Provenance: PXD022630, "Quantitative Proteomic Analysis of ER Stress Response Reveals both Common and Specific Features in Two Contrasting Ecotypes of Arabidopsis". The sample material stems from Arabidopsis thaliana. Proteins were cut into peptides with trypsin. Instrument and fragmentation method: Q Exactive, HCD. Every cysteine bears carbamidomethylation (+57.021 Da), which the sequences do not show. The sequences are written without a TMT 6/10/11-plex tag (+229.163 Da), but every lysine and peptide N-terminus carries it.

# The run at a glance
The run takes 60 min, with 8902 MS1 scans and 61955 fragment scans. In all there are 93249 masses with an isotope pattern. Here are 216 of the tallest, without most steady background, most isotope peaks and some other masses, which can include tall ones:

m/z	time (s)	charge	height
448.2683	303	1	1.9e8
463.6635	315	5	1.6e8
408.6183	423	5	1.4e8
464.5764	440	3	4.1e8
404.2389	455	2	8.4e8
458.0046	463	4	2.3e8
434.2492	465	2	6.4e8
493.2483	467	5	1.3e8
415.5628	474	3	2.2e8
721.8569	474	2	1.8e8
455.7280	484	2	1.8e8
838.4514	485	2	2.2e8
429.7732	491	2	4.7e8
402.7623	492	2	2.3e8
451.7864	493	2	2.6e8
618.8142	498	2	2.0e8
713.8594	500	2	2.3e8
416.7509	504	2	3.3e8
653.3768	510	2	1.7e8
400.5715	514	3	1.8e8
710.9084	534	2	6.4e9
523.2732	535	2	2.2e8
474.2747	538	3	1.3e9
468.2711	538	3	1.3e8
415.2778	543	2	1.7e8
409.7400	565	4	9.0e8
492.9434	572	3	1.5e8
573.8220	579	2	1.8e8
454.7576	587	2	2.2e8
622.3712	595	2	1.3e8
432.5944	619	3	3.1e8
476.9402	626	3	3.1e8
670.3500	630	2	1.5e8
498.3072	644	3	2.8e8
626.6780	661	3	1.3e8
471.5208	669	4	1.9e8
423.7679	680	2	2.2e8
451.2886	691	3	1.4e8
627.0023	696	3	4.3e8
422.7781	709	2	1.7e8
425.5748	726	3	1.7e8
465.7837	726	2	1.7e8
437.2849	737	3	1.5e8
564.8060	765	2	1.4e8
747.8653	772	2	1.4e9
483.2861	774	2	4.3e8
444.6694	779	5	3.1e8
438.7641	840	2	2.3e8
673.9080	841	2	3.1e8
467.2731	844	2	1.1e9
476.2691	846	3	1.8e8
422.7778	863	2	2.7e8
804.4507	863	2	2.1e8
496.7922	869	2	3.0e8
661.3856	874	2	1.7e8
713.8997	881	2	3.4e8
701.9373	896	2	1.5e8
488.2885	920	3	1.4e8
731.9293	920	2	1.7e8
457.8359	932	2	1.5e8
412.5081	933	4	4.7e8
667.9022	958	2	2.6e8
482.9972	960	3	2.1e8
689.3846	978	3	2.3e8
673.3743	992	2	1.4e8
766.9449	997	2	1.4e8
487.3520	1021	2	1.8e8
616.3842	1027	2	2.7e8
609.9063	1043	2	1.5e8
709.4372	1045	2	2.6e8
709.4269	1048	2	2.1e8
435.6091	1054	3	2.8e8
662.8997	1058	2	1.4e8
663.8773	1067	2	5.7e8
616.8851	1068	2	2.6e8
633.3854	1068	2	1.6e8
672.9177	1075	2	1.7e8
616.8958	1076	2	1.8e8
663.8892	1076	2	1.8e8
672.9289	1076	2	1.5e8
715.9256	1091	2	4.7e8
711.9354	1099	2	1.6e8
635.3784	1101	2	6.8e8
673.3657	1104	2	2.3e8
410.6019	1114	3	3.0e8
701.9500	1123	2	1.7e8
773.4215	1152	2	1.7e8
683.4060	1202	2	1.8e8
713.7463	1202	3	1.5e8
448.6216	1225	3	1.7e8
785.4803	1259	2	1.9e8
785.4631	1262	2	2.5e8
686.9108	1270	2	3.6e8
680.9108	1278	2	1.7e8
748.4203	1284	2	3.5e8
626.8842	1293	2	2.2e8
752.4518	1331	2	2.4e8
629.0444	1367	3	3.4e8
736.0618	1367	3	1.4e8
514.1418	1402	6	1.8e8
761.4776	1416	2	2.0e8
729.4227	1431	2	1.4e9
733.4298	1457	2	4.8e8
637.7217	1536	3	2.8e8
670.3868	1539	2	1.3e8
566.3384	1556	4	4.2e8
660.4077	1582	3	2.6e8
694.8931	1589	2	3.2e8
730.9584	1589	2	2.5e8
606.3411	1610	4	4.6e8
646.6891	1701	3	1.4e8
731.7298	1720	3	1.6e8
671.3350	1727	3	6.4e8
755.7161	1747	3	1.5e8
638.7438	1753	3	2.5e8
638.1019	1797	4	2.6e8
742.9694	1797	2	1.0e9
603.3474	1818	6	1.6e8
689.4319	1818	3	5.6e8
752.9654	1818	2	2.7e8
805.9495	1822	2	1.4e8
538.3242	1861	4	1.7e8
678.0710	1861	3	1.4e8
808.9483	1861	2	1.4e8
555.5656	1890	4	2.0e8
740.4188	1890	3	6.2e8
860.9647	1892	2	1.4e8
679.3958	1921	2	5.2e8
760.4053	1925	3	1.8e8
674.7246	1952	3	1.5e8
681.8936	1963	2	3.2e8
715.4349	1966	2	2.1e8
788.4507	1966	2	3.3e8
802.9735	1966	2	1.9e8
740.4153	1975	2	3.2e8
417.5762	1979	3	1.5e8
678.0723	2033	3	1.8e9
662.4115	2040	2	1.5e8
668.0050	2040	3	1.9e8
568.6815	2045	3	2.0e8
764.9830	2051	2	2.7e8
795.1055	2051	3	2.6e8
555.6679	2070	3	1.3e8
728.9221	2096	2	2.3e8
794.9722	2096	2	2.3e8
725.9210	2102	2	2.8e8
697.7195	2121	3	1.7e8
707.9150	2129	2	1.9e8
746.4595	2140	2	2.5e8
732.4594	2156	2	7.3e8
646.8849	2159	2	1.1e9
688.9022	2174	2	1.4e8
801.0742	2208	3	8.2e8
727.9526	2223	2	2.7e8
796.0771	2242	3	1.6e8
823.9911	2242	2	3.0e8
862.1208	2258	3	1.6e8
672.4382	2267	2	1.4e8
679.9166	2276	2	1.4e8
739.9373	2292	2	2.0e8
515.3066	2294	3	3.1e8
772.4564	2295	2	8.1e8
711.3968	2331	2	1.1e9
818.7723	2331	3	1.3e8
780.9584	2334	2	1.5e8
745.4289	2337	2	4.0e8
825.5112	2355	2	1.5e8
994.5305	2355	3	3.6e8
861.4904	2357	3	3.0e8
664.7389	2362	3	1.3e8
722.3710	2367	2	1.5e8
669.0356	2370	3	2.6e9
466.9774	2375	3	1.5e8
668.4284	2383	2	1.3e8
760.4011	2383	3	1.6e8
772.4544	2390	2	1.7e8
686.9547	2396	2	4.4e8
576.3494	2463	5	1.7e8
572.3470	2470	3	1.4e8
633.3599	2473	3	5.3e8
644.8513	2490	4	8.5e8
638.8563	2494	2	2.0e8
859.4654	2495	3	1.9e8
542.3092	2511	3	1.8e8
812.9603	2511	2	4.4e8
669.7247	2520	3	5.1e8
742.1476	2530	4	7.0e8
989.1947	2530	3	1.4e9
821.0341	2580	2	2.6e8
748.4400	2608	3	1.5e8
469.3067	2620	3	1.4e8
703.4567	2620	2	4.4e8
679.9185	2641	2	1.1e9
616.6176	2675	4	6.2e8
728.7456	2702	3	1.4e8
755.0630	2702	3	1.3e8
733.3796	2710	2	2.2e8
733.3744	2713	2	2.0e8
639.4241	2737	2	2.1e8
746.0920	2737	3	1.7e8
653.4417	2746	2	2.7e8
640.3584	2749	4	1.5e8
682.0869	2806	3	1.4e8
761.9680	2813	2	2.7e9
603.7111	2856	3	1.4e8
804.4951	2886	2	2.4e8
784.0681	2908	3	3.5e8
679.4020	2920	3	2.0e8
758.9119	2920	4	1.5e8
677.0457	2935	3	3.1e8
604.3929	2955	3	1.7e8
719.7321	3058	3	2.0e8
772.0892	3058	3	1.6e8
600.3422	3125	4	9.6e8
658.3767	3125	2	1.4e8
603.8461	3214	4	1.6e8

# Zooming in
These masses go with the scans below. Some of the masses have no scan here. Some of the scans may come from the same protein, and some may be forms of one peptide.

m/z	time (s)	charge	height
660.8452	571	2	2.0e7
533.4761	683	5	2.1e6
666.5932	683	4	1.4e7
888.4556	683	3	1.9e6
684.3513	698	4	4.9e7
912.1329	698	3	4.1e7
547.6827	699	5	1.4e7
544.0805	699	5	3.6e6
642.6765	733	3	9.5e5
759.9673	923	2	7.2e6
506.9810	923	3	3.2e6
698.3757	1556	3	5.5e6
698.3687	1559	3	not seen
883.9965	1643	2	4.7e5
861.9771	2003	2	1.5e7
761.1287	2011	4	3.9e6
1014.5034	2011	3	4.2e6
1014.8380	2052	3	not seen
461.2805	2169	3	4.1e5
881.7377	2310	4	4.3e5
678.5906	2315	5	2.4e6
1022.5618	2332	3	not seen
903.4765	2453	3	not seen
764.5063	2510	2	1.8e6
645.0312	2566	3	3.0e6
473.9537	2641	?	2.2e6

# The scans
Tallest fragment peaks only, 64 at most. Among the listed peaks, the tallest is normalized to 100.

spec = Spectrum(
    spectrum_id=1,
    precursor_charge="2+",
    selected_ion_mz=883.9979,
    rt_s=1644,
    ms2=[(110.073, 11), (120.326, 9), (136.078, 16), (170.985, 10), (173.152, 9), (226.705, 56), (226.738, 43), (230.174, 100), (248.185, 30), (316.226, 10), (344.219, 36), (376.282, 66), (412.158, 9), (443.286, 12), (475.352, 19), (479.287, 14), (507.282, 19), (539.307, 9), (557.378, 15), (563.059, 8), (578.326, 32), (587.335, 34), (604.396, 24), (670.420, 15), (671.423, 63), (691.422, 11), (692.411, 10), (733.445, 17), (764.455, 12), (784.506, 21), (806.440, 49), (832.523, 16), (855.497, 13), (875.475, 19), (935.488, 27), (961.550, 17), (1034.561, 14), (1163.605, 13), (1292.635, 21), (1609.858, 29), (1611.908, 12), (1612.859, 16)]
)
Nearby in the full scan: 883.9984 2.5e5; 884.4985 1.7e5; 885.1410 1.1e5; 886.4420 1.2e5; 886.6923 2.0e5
Candidate sequences: {"NYALDEVEEVK": "99%"}
Assigned peaks:
ion	m/z
immonium Y	136.078
whole tag	230.174
a1	316.226
b1	344.219
y1	376.282
y2	475.352
a2	479.287
b2	507.282
b3	578.326
y3	604.396
b4	691.422
y4	733.445
b5	806.440
y5	832.523
prec-NH3^2	875.475
b6	935.488
y6	961.550
b7	1034.561
b8	1163.605
b9	1292.635

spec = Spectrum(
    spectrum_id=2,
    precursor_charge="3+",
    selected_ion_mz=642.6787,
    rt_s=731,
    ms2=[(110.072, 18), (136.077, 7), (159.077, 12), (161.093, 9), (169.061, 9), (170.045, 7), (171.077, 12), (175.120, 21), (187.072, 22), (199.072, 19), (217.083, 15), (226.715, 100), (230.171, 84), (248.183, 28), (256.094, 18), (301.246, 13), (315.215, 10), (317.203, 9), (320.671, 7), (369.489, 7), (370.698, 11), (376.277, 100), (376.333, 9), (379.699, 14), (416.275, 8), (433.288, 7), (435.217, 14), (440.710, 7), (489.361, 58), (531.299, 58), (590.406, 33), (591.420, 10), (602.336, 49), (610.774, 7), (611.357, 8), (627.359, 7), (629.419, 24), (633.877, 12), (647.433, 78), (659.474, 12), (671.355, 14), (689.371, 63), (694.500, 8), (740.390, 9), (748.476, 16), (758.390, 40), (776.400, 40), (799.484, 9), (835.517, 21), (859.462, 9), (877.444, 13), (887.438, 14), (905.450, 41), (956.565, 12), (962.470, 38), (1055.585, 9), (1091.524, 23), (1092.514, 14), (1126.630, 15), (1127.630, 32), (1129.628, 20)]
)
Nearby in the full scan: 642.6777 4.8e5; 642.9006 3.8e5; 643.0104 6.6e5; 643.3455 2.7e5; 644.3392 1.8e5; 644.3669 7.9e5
Candidate sequences: {"SVDASSEGESTGTLK": "99%"}
Assigned peaks:
ion	m/z
internal-AS	159.077
internal-DA	187.072
internal-SE-H2O	199.072
internal-SE	217.083
whole tag	230.171
y4-H2O^2	315.215
b1	317.203
y1	376.277
b2	416.275
y2	489.361
b3	531.299
y3	590.406
y3 iso1	591.420
b4	602.336
y4-H2O	629.419
y4	647.433
b5-H2O	671.355
b5	689.371
y5	748.476
b6-H2O	758.390
b6	776.400
y6	835.517
a7	877.444
b7-H2O	887.438
b7	905.450
b8	962.470
b9	1091.524
b9 iso1	1092.514

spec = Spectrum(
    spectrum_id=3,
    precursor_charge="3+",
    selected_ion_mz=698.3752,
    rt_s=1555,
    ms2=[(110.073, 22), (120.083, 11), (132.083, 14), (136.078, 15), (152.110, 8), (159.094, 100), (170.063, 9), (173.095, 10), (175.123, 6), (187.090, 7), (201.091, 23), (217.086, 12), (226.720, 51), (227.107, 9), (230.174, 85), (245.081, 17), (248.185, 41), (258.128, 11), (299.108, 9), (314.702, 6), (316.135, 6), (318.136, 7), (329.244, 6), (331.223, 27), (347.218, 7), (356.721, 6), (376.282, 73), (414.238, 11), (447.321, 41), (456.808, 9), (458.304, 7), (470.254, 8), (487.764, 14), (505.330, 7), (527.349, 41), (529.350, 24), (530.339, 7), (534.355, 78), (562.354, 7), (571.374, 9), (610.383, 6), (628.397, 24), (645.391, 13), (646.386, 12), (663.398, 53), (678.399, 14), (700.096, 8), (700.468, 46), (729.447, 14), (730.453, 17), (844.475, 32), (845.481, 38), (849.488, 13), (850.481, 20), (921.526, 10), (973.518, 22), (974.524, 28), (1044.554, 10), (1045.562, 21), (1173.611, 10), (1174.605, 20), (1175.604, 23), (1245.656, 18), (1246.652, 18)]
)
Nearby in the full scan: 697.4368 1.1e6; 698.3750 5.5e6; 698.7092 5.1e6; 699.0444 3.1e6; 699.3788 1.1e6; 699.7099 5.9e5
Candidate sequences: {"TPVTTDEAEAWESAK": "99%"}
Assigned peaks:
ion	m/z
immonium W	159.094
internal-EA-CO	173.095
internal-EA	201.091
internal-TD	217.086
whole tag	230.174
internal-DE	245.081
internal-AW	258.128
internal-WE	316.135
internal-TTD	318.136
b1	331.223
y1	376.282
y2	447.321
b3	527.349
y3	534.355
b4-H2O	610.383
b4	628.397
y4-H2O	645.391
y4	663.398
b5	729.447
b6	844.475
y5	849.488
b7	973.518
b8	1044.554
b9	1173.611

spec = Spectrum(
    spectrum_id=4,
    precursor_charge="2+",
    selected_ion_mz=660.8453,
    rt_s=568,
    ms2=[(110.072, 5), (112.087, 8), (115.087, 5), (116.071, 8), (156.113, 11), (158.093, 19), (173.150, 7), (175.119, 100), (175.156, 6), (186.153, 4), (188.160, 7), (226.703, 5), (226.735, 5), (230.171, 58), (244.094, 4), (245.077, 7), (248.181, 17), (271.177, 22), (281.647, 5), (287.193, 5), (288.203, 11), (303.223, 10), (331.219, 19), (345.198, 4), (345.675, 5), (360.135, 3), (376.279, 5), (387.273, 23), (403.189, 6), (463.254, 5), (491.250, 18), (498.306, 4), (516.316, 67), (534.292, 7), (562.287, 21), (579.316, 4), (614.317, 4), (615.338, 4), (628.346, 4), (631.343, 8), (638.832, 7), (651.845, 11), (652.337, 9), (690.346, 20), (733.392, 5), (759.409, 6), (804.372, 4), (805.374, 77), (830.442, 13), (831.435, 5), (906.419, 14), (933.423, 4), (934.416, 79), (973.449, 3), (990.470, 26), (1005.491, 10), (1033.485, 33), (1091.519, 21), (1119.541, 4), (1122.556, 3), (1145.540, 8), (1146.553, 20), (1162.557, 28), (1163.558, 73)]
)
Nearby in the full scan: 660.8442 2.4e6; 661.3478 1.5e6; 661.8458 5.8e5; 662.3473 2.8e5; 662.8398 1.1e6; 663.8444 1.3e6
Candidate sequences: {"TCAQDEVLR": "90%"}
Assigned peaks:
ion	m/z
immonium R-NH3	112.087
y1-NH3	158.093
y1	175.119
whole tag	230.171
internal-QD	244.094
internal-DE	245.077
y2-NH3	271.177
y2	288.203
a1	303.223
b1	331.219
internal-CAQ	360.135
y3	387.273
a2	463.254
b2	491.250
y4-H2O	498.306
y4	516.316
a3	534.292
b3	562.287
y5-NH3	614.317
y5	631.343
prec-H2O^2	651.845
prec-NH3^2	652.337
b4	690.346
y6	759.409
b5	805.374
y7	830.442
y7 iso1	831.435
a6	906.419
b6	934.416
y8-NH3	973.449
y8	990.470
a7	1005.491
b7	1033.485

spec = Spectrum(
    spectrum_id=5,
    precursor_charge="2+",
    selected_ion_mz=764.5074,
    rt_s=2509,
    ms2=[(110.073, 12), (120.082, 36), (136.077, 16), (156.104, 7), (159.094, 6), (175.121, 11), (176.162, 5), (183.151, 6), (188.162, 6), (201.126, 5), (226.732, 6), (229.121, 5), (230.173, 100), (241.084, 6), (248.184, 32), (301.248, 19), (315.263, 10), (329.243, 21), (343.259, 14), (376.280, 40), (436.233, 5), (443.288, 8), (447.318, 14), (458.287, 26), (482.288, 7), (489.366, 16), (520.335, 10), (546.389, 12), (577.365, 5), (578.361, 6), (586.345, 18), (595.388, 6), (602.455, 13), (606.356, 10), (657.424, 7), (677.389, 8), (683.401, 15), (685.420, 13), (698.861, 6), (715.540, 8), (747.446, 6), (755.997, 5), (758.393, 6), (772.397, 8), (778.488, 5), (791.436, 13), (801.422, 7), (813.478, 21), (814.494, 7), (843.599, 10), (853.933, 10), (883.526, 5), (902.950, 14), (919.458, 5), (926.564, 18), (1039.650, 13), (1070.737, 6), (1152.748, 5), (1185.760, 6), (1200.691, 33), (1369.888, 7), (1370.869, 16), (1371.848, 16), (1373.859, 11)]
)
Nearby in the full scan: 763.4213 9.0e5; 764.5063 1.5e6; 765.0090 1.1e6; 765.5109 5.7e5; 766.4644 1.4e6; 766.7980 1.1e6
Candidate sequences: {"LDQVQLLLK": "99%"}
Assigned peaks:
ion	m/z
whole tag	230.173
a1	315.263
b1	343.259
y1	376.280
b2	458.287
y2	489.366
b3	586.345
y3	602.455
a4	657.424
b4	685.420
y4	715.540
prec-NH3^2	755.997
b5	813.478
b5 iso1	814.494
y5	843.599
b6	926.564
b7	1039.650
y7	1070.737
b8	1152.748
y8	1185.760

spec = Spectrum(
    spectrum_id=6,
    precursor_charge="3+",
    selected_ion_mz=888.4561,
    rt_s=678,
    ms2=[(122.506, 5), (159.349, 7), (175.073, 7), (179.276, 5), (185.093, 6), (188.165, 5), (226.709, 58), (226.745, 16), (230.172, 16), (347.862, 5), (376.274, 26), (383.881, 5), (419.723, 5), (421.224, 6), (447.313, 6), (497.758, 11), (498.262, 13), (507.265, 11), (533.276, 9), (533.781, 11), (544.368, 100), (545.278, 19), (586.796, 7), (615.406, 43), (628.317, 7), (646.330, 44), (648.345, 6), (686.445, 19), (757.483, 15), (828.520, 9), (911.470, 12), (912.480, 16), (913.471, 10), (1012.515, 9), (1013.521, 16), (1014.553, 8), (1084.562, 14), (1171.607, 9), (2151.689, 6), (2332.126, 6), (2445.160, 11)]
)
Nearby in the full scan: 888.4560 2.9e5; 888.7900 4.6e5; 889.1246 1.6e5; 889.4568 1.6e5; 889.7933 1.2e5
Candidate sequences: {"AEDTPPATASSDSSSTTAAAAPAK": "90%"}
Assigned peaks:
ion	m/z
internal-SS	175.073
whole tag	230.172
y1	376.274
y2	447.313
y3	544.368
b3	545.278
y4	615.406
b4-H2O	628.317
b4	646.330
y5	686.445
y6	757.483
y7	828.520
b7	911.470
y18^2	912.480
b8	1012.515

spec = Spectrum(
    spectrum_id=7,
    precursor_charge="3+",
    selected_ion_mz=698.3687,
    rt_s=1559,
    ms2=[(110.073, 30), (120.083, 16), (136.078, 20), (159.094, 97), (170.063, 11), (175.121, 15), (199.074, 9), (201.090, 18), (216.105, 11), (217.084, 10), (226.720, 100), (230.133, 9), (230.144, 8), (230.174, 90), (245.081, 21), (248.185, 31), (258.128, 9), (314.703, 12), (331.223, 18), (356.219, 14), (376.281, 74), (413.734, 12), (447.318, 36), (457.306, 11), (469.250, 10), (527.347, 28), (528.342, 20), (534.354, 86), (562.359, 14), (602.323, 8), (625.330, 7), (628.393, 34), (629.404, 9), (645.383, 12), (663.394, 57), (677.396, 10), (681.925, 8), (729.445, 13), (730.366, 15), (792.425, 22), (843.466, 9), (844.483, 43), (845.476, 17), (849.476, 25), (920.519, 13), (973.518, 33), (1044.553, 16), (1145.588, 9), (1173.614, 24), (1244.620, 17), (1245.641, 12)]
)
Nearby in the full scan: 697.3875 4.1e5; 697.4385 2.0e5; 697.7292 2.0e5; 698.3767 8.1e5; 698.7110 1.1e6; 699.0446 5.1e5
Same precursor as scan 3 and at about the same time. Shared peaks include scan 3's b7, b8, b9, y1, y2, y3, y4 and y5.
Candidate sequences: {"TPVTTDEAEAWESAK": "99%"}
Assigned peaks:
ion	m/z
immonium W	159.094
internal-TD-H2O	199.074
internal-EA	201.090
internal-TD	217.084
internal-AW-CO	230.133
whole tag	230.174
internal-DE	245.081
internal-AW	258.128
b1	331.223
y1	376.281
y2	447.318
b3	527.347
b3 iso1	528.342
y3	534.354
y9^2	625.330
b4	628.393
b4 iso1	629.404
y4-H2O	645.383
y4	663.394
b5	729.445
b6	844.483
b6 iso1	845.476
y5	849.476
y6	920.519
b7	973.518
b8	1044.553
b9	1173.614
b10	1244.620
b10 iso1	1245.641

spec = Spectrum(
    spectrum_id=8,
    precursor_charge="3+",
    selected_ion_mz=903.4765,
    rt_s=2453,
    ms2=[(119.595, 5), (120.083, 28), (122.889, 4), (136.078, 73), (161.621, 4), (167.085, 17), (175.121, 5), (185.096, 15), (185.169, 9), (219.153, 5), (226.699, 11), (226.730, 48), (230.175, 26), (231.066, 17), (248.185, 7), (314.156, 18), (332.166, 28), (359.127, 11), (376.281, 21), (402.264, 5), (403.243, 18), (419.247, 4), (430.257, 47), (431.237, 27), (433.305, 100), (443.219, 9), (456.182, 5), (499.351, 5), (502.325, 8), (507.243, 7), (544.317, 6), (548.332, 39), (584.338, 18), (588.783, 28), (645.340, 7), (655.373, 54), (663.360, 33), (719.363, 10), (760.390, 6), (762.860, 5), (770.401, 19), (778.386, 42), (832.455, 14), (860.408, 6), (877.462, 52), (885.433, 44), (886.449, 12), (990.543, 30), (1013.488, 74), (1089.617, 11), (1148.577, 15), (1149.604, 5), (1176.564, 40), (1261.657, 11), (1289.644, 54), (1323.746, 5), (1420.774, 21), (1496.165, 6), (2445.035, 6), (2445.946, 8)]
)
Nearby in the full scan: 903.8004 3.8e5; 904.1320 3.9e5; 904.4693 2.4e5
Candidate sequences: {"AEPGANDQYLPSFVIVDDN[+0.9840]GK": "95%"}
Assigned peaks:
ion	m/z
immonium F	120.083
immonium Y	136.078
internal-PS-H2O	167.085
internal-PS	185.096
whole tag	230.175
internal-DD	231.066
internal-PSF-H2O	314.156
internal-PSF	332.166
y1	376.281
a2	402.264
b2	430.257
internal-PSFV	431.237
y2	433.305
internal-IVDD	443.219
internal-PSFVI	544.317
y3	548.332
b4	584.338
b5	655.373
y4	663.360
y5-H2O	760.390
y5	778.386
y6	877.462
y7	990.543
y8	1089.617
y11	1420.774

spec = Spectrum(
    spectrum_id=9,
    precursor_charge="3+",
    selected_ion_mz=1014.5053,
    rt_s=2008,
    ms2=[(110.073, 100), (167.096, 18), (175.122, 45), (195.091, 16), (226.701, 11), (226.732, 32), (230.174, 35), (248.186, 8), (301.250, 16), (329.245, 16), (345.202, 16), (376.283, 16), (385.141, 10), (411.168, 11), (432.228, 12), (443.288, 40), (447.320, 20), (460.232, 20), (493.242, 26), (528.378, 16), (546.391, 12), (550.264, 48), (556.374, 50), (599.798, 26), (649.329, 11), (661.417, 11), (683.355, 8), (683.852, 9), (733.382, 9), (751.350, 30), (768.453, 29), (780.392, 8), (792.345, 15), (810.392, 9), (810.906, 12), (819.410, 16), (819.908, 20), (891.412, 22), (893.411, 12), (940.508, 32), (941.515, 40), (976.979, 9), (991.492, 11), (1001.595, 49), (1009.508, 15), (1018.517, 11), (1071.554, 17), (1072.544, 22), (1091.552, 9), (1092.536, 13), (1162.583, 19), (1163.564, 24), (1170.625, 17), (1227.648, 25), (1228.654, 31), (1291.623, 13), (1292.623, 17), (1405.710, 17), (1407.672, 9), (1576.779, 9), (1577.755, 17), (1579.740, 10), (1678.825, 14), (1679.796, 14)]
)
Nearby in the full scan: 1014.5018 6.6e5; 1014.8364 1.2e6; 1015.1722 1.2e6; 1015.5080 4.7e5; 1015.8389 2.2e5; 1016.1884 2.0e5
Candidate sequences: {"VNLPN[+0.9840]GDMVGHTGDIEATVVACEAADR": "95%"}
Assigned peaks:
ion	m/z
immonium H	110.073
internal-GH-CO	167.096
y1	175.122
internal-GH	195.091
whole tag	230.174
a1	301.250
b1	329.245
internal-PN[+0.9840]GD	385.141
internal-HTGD	411.168
y4	432.228
b2	443.288
a3	528.378
b3	556.374
b12^2	733.382
b5	768.453
y7	792.345
b14-H2O^2	810.392
b14-NH3^2	810.906
b14^2	819.410
b14^2 iso1	819.908
y8	891.412
b7	940.508
y19-H2O^2	976.979
b8	1071.554
b8 iso1	1072.544
y10	1091.552
y11	1162.583
b9	1170.625
b10	1227.648
b10 iso1	1228.654
y12	1291.623
y12 iso1	1292.623
y15	1576.779

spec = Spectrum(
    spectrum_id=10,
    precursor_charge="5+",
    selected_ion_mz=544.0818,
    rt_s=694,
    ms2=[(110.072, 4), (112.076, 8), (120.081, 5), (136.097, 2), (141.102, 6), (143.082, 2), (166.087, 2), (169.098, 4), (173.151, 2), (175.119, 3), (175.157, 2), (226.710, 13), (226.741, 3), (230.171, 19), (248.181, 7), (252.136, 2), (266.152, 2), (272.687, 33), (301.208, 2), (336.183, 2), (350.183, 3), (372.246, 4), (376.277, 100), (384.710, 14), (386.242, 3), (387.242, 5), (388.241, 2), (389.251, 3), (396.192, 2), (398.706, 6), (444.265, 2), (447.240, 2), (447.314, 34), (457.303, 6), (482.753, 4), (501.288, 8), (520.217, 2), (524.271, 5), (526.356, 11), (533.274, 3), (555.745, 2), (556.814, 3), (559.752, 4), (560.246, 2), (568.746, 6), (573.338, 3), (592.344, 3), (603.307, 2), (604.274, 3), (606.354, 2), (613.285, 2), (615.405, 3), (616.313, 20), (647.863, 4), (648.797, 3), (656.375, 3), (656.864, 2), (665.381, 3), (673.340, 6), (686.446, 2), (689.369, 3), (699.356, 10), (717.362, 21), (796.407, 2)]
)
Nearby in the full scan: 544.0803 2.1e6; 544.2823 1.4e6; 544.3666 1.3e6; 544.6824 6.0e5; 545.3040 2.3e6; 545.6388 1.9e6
Candidate sequences: none found

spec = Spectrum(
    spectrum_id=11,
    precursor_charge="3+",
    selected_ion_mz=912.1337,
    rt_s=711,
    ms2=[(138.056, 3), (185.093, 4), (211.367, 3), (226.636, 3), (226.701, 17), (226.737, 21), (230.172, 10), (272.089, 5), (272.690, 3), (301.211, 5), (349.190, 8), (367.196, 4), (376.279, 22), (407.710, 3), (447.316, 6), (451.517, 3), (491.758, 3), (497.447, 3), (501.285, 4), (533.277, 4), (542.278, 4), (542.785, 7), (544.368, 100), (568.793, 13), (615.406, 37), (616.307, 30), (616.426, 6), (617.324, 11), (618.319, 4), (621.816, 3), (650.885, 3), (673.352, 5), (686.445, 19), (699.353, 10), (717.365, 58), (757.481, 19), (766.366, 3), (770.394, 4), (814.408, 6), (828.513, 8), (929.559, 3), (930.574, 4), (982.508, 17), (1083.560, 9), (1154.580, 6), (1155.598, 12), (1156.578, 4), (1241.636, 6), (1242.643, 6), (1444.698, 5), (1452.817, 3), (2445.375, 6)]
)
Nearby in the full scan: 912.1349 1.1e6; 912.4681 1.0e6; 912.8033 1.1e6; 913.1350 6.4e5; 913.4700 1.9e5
Compared with scan 6, this peptide measures about 71.03 Da heavier. Recurring here: that scan's y1, y2, y3, y4, y5, y6 and y7. Shifted by that mass: scan 6's b3 to 616.307 (b4 here), b4 to 717.365 (b5 here), b7 to 982.508 (b8 here), b8 to 1083.560 (b9 here).
Candidate sequences: {"AAEDTPPATASSDSSSTTAAAAPAK": "90%"}
Assigned peaks:
ion	m/z
whole tag	230.172
y3^2	272.690
b1	301.211
internal-TPPA	367.196
y1	376.279
y2	447.316
b3	501.285
y3	544.368
y4	615.406
b4	616.307
y5	686.445
b5-H2O	699.353
b5	717.365
y6	757.481
b6	814.408
y7	828.513
y8	929.559
y8 iso1	930.574
b8	982.508
b9	1083.560
b10	1154.580
b11	1241.636
b11 iso1	1242.643

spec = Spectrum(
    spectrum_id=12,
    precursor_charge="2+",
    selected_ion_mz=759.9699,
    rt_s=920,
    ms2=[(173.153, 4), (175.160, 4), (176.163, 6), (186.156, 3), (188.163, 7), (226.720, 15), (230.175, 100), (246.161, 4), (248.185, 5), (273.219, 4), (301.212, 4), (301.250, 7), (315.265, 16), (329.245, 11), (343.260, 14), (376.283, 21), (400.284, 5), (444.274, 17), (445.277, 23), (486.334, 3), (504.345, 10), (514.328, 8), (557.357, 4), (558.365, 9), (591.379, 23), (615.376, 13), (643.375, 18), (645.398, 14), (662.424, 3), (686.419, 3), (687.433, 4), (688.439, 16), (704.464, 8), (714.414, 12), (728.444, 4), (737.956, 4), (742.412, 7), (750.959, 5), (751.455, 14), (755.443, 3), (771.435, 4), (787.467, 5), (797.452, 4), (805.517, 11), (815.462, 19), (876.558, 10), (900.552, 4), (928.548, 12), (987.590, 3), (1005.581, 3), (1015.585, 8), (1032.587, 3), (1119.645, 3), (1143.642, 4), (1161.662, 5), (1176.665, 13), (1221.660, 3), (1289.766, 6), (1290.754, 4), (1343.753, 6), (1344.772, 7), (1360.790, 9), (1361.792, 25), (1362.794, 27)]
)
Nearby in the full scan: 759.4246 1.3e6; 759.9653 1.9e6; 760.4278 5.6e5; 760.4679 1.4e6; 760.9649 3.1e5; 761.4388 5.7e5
Candidate sequences: {"LGNEATISQK": "90%"}
Assigned peaks:
ion	m/z
whole tag	230.175
a1	315.265
b1	343.260
y1	376.283
b2	400.284
a3	486.334
y2	504.345
b3	514.328
y3	591.379
a4	615.376
b4	643.375
a5	686.419
y4-NH3	687.433
y4	704.464
b5	714.414
prec-H2O^2	750.959
prec-NH3^2	751.455
a6	787.467
b6-H2O	797.452
y5	805.517
b6	815.462
y6	876.558
a7	900.552
b7	928.548
y7-H2O	987.590
b8	1015.585
y8	1119.645
b9	1143.642
y9	1176.665

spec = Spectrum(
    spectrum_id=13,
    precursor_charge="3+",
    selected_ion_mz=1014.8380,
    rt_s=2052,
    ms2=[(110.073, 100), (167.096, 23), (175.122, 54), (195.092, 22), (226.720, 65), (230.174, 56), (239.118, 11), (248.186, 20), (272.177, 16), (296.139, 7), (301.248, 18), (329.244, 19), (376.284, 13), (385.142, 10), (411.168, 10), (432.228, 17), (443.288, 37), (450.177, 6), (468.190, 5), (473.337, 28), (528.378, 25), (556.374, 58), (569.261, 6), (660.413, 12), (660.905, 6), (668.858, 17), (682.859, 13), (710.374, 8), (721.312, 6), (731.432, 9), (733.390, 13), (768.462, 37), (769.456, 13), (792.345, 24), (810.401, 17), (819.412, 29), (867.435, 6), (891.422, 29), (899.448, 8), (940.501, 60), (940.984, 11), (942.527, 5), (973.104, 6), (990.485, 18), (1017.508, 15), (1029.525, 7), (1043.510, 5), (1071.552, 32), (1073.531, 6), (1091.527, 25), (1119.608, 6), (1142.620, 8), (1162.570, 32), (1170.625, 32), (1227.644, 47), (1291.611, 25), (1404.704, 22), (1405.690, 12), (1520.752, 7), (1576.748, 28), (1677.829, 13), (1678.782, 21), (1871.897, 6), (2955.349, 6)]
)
Candidate sequences: {"VNLPN[+0.9840]GDMVGHTGDIEATVVACEAADR isolated at M+1": "90%"}
Assigned peaks:
ion	m/z
immonium H	110.073
internal-GH-CO	167.096
y1	175.122
internal-GH	195.092
whole tag	230.174
internal-HT	239.118
internal-GHT	296.139
a1	301.248
b1	329.244
internal-PN[+0.9840]GD	385.142
internal-HTGD	411.168
y4	432.228
b2	443.288
a3	528.378
b3	556.374
b11^2	682.859
y6	721.312
b12^2	733.390
b5	768.462
b5 iso1	769.456
y7	792.345
b14-H2O^2	810.401
b14^2	819.412
b15-NH3^2	867.435
y8	891.422
b7	940.501
y9	990.485
b18-H2O^2	1017.508
b8	1071.552
y10-H2O	1073.531
y10	1091.527
a9	1142.620
y11	1162.570
b9	1170.625
b10	1227.644
y12	1291.611
y13	1404.704
y13 iso1	1405.690
y15	1576.748
y16	1677.829
y18	1871.897

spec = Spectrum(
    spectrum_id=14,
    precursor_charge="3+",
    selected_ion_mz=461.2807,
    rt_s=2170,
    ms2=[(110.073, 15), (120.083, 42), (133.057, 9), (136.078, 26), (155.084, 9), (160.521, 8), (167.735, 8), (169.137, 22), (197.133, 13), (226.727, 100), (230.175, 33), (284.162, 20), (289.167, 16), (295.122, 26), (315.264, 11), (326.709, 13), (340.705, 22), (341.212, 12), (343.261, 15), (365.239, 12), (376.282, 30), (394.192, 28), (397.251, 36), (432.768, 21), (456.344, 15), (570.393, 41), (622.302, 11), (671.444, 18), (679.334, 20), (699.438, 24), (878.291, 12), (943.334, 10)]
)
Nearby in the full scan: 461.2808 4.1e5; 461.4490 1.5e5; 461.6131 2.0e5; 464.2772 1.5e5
Candidate sequences: unknown

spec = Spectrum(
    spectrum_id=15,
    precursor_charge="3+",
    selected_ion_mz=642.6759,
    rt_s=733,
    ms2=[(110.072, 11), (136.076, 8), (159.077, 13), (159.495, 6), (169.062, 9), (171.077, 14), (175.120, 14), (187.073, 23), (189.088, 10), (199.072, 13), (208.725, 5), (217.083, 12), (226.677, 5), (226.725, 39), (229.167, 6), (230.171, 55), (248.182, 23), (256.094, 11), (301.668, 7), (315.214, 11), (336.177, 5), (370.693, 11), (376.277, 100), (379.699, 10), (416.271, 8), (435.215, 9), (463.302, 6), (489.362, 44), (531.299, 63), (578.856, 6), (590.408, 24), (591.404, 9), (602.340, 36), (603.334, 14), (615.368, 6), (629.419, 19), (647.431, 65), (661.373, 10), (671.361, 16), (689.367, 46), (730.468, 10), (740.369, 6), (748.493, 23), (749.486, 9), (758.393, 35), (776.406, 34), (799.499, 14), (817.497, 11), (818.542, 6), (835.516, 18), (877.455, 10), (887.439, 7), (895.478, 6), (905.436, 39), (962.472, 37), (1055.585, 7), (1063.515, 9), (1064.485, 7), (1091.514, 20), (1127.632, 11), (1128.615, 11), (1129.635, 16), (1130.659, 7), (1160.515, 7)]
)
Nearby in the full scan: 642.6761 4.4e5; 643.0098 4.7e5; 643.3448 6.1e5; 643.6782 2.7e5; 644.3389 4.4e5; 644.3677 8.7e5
The same precursor as scan 2 and at about the same time. The peaks in common include that scan's b8, b9, y1, y2, y3, y4, y5 and y6.
Candidate sequences: {"SVDASSEGESTGTLK": "90%"}
Assigned peaks:
ion	m/z
internal-AS	159.077
internal-ST-H2O	171.077
internal-DA	187.073
internal-ST	189.088
internal-SE-H2O	199.072
internal-SE	217.083
whole tag	230.171
y4-H2O^2	315.214
y1	376.277
b2	416.271
y2	489.362
b3	531.299
y3	590.408
y3 iso1	591.404
b4	602.340
b4 iso1	603.334
y4-H2O	629.419
y4	647.431
a5	661.373
b5-H2O	671.361
b5	689.367
y5-H2O	730.468
y5	748.493
y5 iso1	749.486
b6-H2O	758.393
b6	776.406
y6-H2O	817.497
y6	835.516
a7	877.455
b7-H2O	887.439
b7	905.436
b8	962.472
a9	1063.515
b9	1091.514
b10-H2O	1160.515

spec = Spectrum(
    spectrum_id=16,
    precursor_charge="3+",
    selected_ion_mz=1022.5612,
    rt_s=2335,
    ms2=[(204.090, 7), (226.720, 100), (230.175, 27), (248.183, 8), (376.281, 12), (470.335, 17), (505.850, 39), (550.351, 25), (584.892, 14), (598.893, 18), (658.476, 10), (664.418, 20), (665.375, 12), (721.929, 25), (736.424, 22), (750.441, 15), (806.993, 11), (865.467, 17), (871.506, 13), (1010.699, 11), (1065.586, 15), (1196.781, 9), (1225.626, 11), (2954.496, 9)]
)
Candidate sequences: {"AKPLAAWMN[+0.9840]GLEVCSIEADSSK": "98%"}
Assigned peaks:
ion	m/z
whole tag	230.175
y1	376.281
b5^2	470.335
b6^2	505.850
y3	550.351
b7^2	598.893
b2	658.476
b8^2	664.418
y4	665.375
b9^2	721.929
y5	736.424
b10^2	750.441
b11^2	806.993
y6	865.467
b12^2	871.506
b6	1010.699
y8	1065.586
b7	1196.781
y9	1225.626

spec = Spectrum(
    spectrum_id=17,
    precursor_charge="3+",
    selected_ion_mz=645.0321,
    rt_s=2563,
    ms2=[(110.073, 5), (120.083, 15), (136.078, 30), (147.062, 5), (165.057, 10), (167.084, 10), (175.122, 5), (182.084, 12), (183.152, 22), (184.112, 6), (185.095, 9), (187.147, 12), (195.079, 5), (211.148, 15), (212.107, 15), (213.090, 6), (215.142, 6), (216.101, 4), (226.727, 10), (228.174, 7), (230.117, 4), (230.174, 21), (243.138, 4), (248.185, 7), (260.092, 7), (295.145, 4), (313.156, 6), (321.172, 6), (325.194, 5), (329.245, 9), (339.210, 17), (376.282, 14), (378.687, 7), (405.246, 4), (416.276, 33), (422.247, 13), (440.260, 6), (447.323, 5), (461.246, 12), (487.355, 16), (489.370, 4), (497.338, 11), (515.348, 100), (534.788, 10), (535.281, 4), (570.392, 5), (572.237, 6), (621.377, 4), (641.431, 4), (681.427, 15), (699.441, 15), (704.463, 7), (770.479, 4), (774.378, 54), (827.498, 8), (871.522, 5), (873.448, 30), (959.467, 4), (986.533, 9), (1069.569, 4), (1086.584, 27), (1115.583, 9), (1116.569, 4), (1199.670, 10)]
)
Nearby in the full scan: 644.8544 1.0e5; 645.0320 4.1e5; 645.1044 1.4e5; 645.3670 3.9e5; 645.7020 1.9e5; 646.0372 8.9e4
Candidate sequences: {"VSVPSQSGDLPLQTLY": "99%"}
Assigned peaks:
ion	m/z
immonium Y	136.078
y1	182.084
whole tag	230.174
internal-SGD	260.092
internal-PSQ-H2O	295.145
internal-PSQ	313.156
b1	329.245
internal-PLQ	339.210
b2	416.276
internal-PLQT	440.260
a3	487.355
b3-H2O	497.338
b3	515.348
internal-PSQSGD	572.237
b5-H2O	681.427
b5	699.441
b6	827.498
b9	1086.584
b10	1199.670

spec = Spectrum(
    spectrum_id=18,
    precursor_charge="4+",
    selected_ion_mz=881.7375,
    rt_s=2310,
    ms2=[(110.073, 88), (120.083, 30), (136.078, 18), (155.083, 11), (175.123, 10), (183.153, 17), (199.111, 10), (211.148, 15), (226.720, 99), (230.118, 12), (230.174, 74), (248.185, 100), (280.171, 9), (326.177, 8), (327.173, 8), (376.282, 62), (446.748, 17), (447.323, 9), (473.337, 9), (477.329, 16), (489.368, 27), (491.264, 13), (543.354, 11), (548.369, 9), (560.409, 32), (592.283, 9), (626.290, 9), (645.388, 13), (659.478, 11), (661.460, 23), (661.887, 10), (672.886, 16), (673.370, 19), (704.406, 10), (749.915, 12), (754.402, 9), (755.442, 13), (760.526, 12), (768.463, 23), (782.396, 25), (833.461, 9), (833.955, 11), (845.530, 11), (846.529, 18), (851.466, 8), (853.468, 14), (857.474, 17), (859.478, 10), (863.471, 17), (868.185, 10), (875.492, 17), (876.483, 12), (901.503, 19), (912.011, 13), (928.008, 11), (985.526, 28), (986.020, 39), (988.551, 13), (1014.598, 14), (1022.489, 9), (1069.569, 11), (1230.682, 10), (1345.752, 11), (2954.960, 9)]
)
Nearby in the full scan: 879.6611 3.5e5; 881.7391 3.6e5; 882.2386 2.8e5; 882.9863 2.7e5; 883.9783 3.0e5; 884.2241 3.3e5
Candidate sequences: {"TSQVTVTFHNPGVQEDPACGPLLDAVAIK isolated at M+1": "90%"}
Assigned peaks:
ion	m/z
immonium H	110.073
immonium F	120.083
whole tag	230.174
y1	376.282
y2	489.368
y3	560.409
internal-PGVQED	626.290
b4	645.388
y4	659.478
b10^2	672.886
b12^2	749.915
y13-H2O^2	768.463
y6	845.530
y6 iso1	846.529
b14^2	863.471
b15^2	928.008
b16^2	985.526
b16^2 iso1	986.020
b18^2	1069.569
b9	1230.682

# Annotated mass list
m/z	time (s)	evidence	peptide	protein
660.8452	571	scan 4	TCAQDEVLR	ATHA2-1
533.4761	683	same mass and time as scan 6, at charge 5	AEDTPPATASSDSSSTTAAAAPAK	PSAE2
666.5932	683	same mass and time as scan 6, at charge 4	AEDTPPATASSDSSSTTAAAAPAK	PSAE2
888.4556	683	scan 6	AEDTPPATASSDSSSTTAAAAPAK	PSAE2
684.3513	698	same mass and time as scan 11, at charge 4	AAEDTPPATASSDSSSTTAAAAPAK	PSAE2
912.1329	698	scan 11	AAEDTPPATASSDSSSTTAAAAPAK	PSAE2
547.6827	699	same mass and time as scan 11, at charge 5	AAEDTPPATASSDSSSTTAAAAPAK	PSAE2
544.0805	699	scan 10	not assigned	-
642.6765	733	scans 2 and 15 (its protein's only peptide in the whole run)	SVDASSEGESTGTLK	EFL2 (rests on one peptide)
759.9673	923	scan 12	LGNEATISQK	ATHA2-1
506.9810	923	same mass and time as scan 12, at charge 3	LGNEATISQK	ATHA2-1
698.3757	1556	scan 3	TPVTTDEAEAWESAK	ATAB2
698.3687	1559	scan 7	TPVTTDEAEAWESAK	ATAB2
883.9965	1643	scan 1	NYALDEVEEVK	PSAE2
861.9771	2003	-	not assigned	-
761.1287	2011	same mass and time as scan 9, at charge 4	VNLPN[+0.9840]GDMVGHTGDIEATVVACEAADR	PGM2
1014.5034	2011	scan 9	VNLPN[+0.9840]GDMVGHTGDIEATVVACEAADR	PGM2
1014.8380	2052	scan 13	VNLPN[+0.9840]GDMVGHTGDIEATVVACEAADR isolated at M+1	PGM2
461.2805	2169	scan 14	not assigned	-
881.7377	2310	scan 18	TSQVTVTFHNPGVQEDPACGPLLDAVAIK isolated at M+1	ATHA2-1
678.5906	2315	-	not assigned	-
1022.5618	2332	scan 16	AKPLAAWMN[+0.9840]GLEVCSIEADSSK	ATAB2
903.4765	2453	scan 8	AEPGANDQYLPSFVIVDDN[+0.9840]GK	PGM2
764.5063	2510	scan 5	LDQVQLLLK	PGM2
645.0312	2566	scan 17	VSVPSQSGDLPLQTLY	ATHA2-1
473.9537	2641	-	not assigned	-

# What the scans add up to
- Scans 1, 6 and 11: 3 peptides of Photosystem I reaction center subunit IV B, chloroplastic (PSAE2, Q9S714). These scans cover residues 47-71 and 135-145 of its 145 residues.
- Scans 3, 7 and 16: 2 peptides of Protein TAB2 homolog, chloroplastic (ATAB2, Q9SFB3). These scans cover residues 284-305 and 326-340 of its 374 residues.
- Scans 4, 12, 17 and 18: 4 peptides of F17A17.37 protein (ATHA2-1, Q9SFB1). These scans cover residues 88-97, 115-139 and 155-183 of its 365 residues.
- Scans 5, 8, 9 and 13: 3 peptides of Probable 2,3-bisphosphoglycerate-independent phosphoglycerate mutase 2 (PGM2, Q9M9K1). These scans cover residues 144-152, 250-270 and 425-451 of its 560 residues.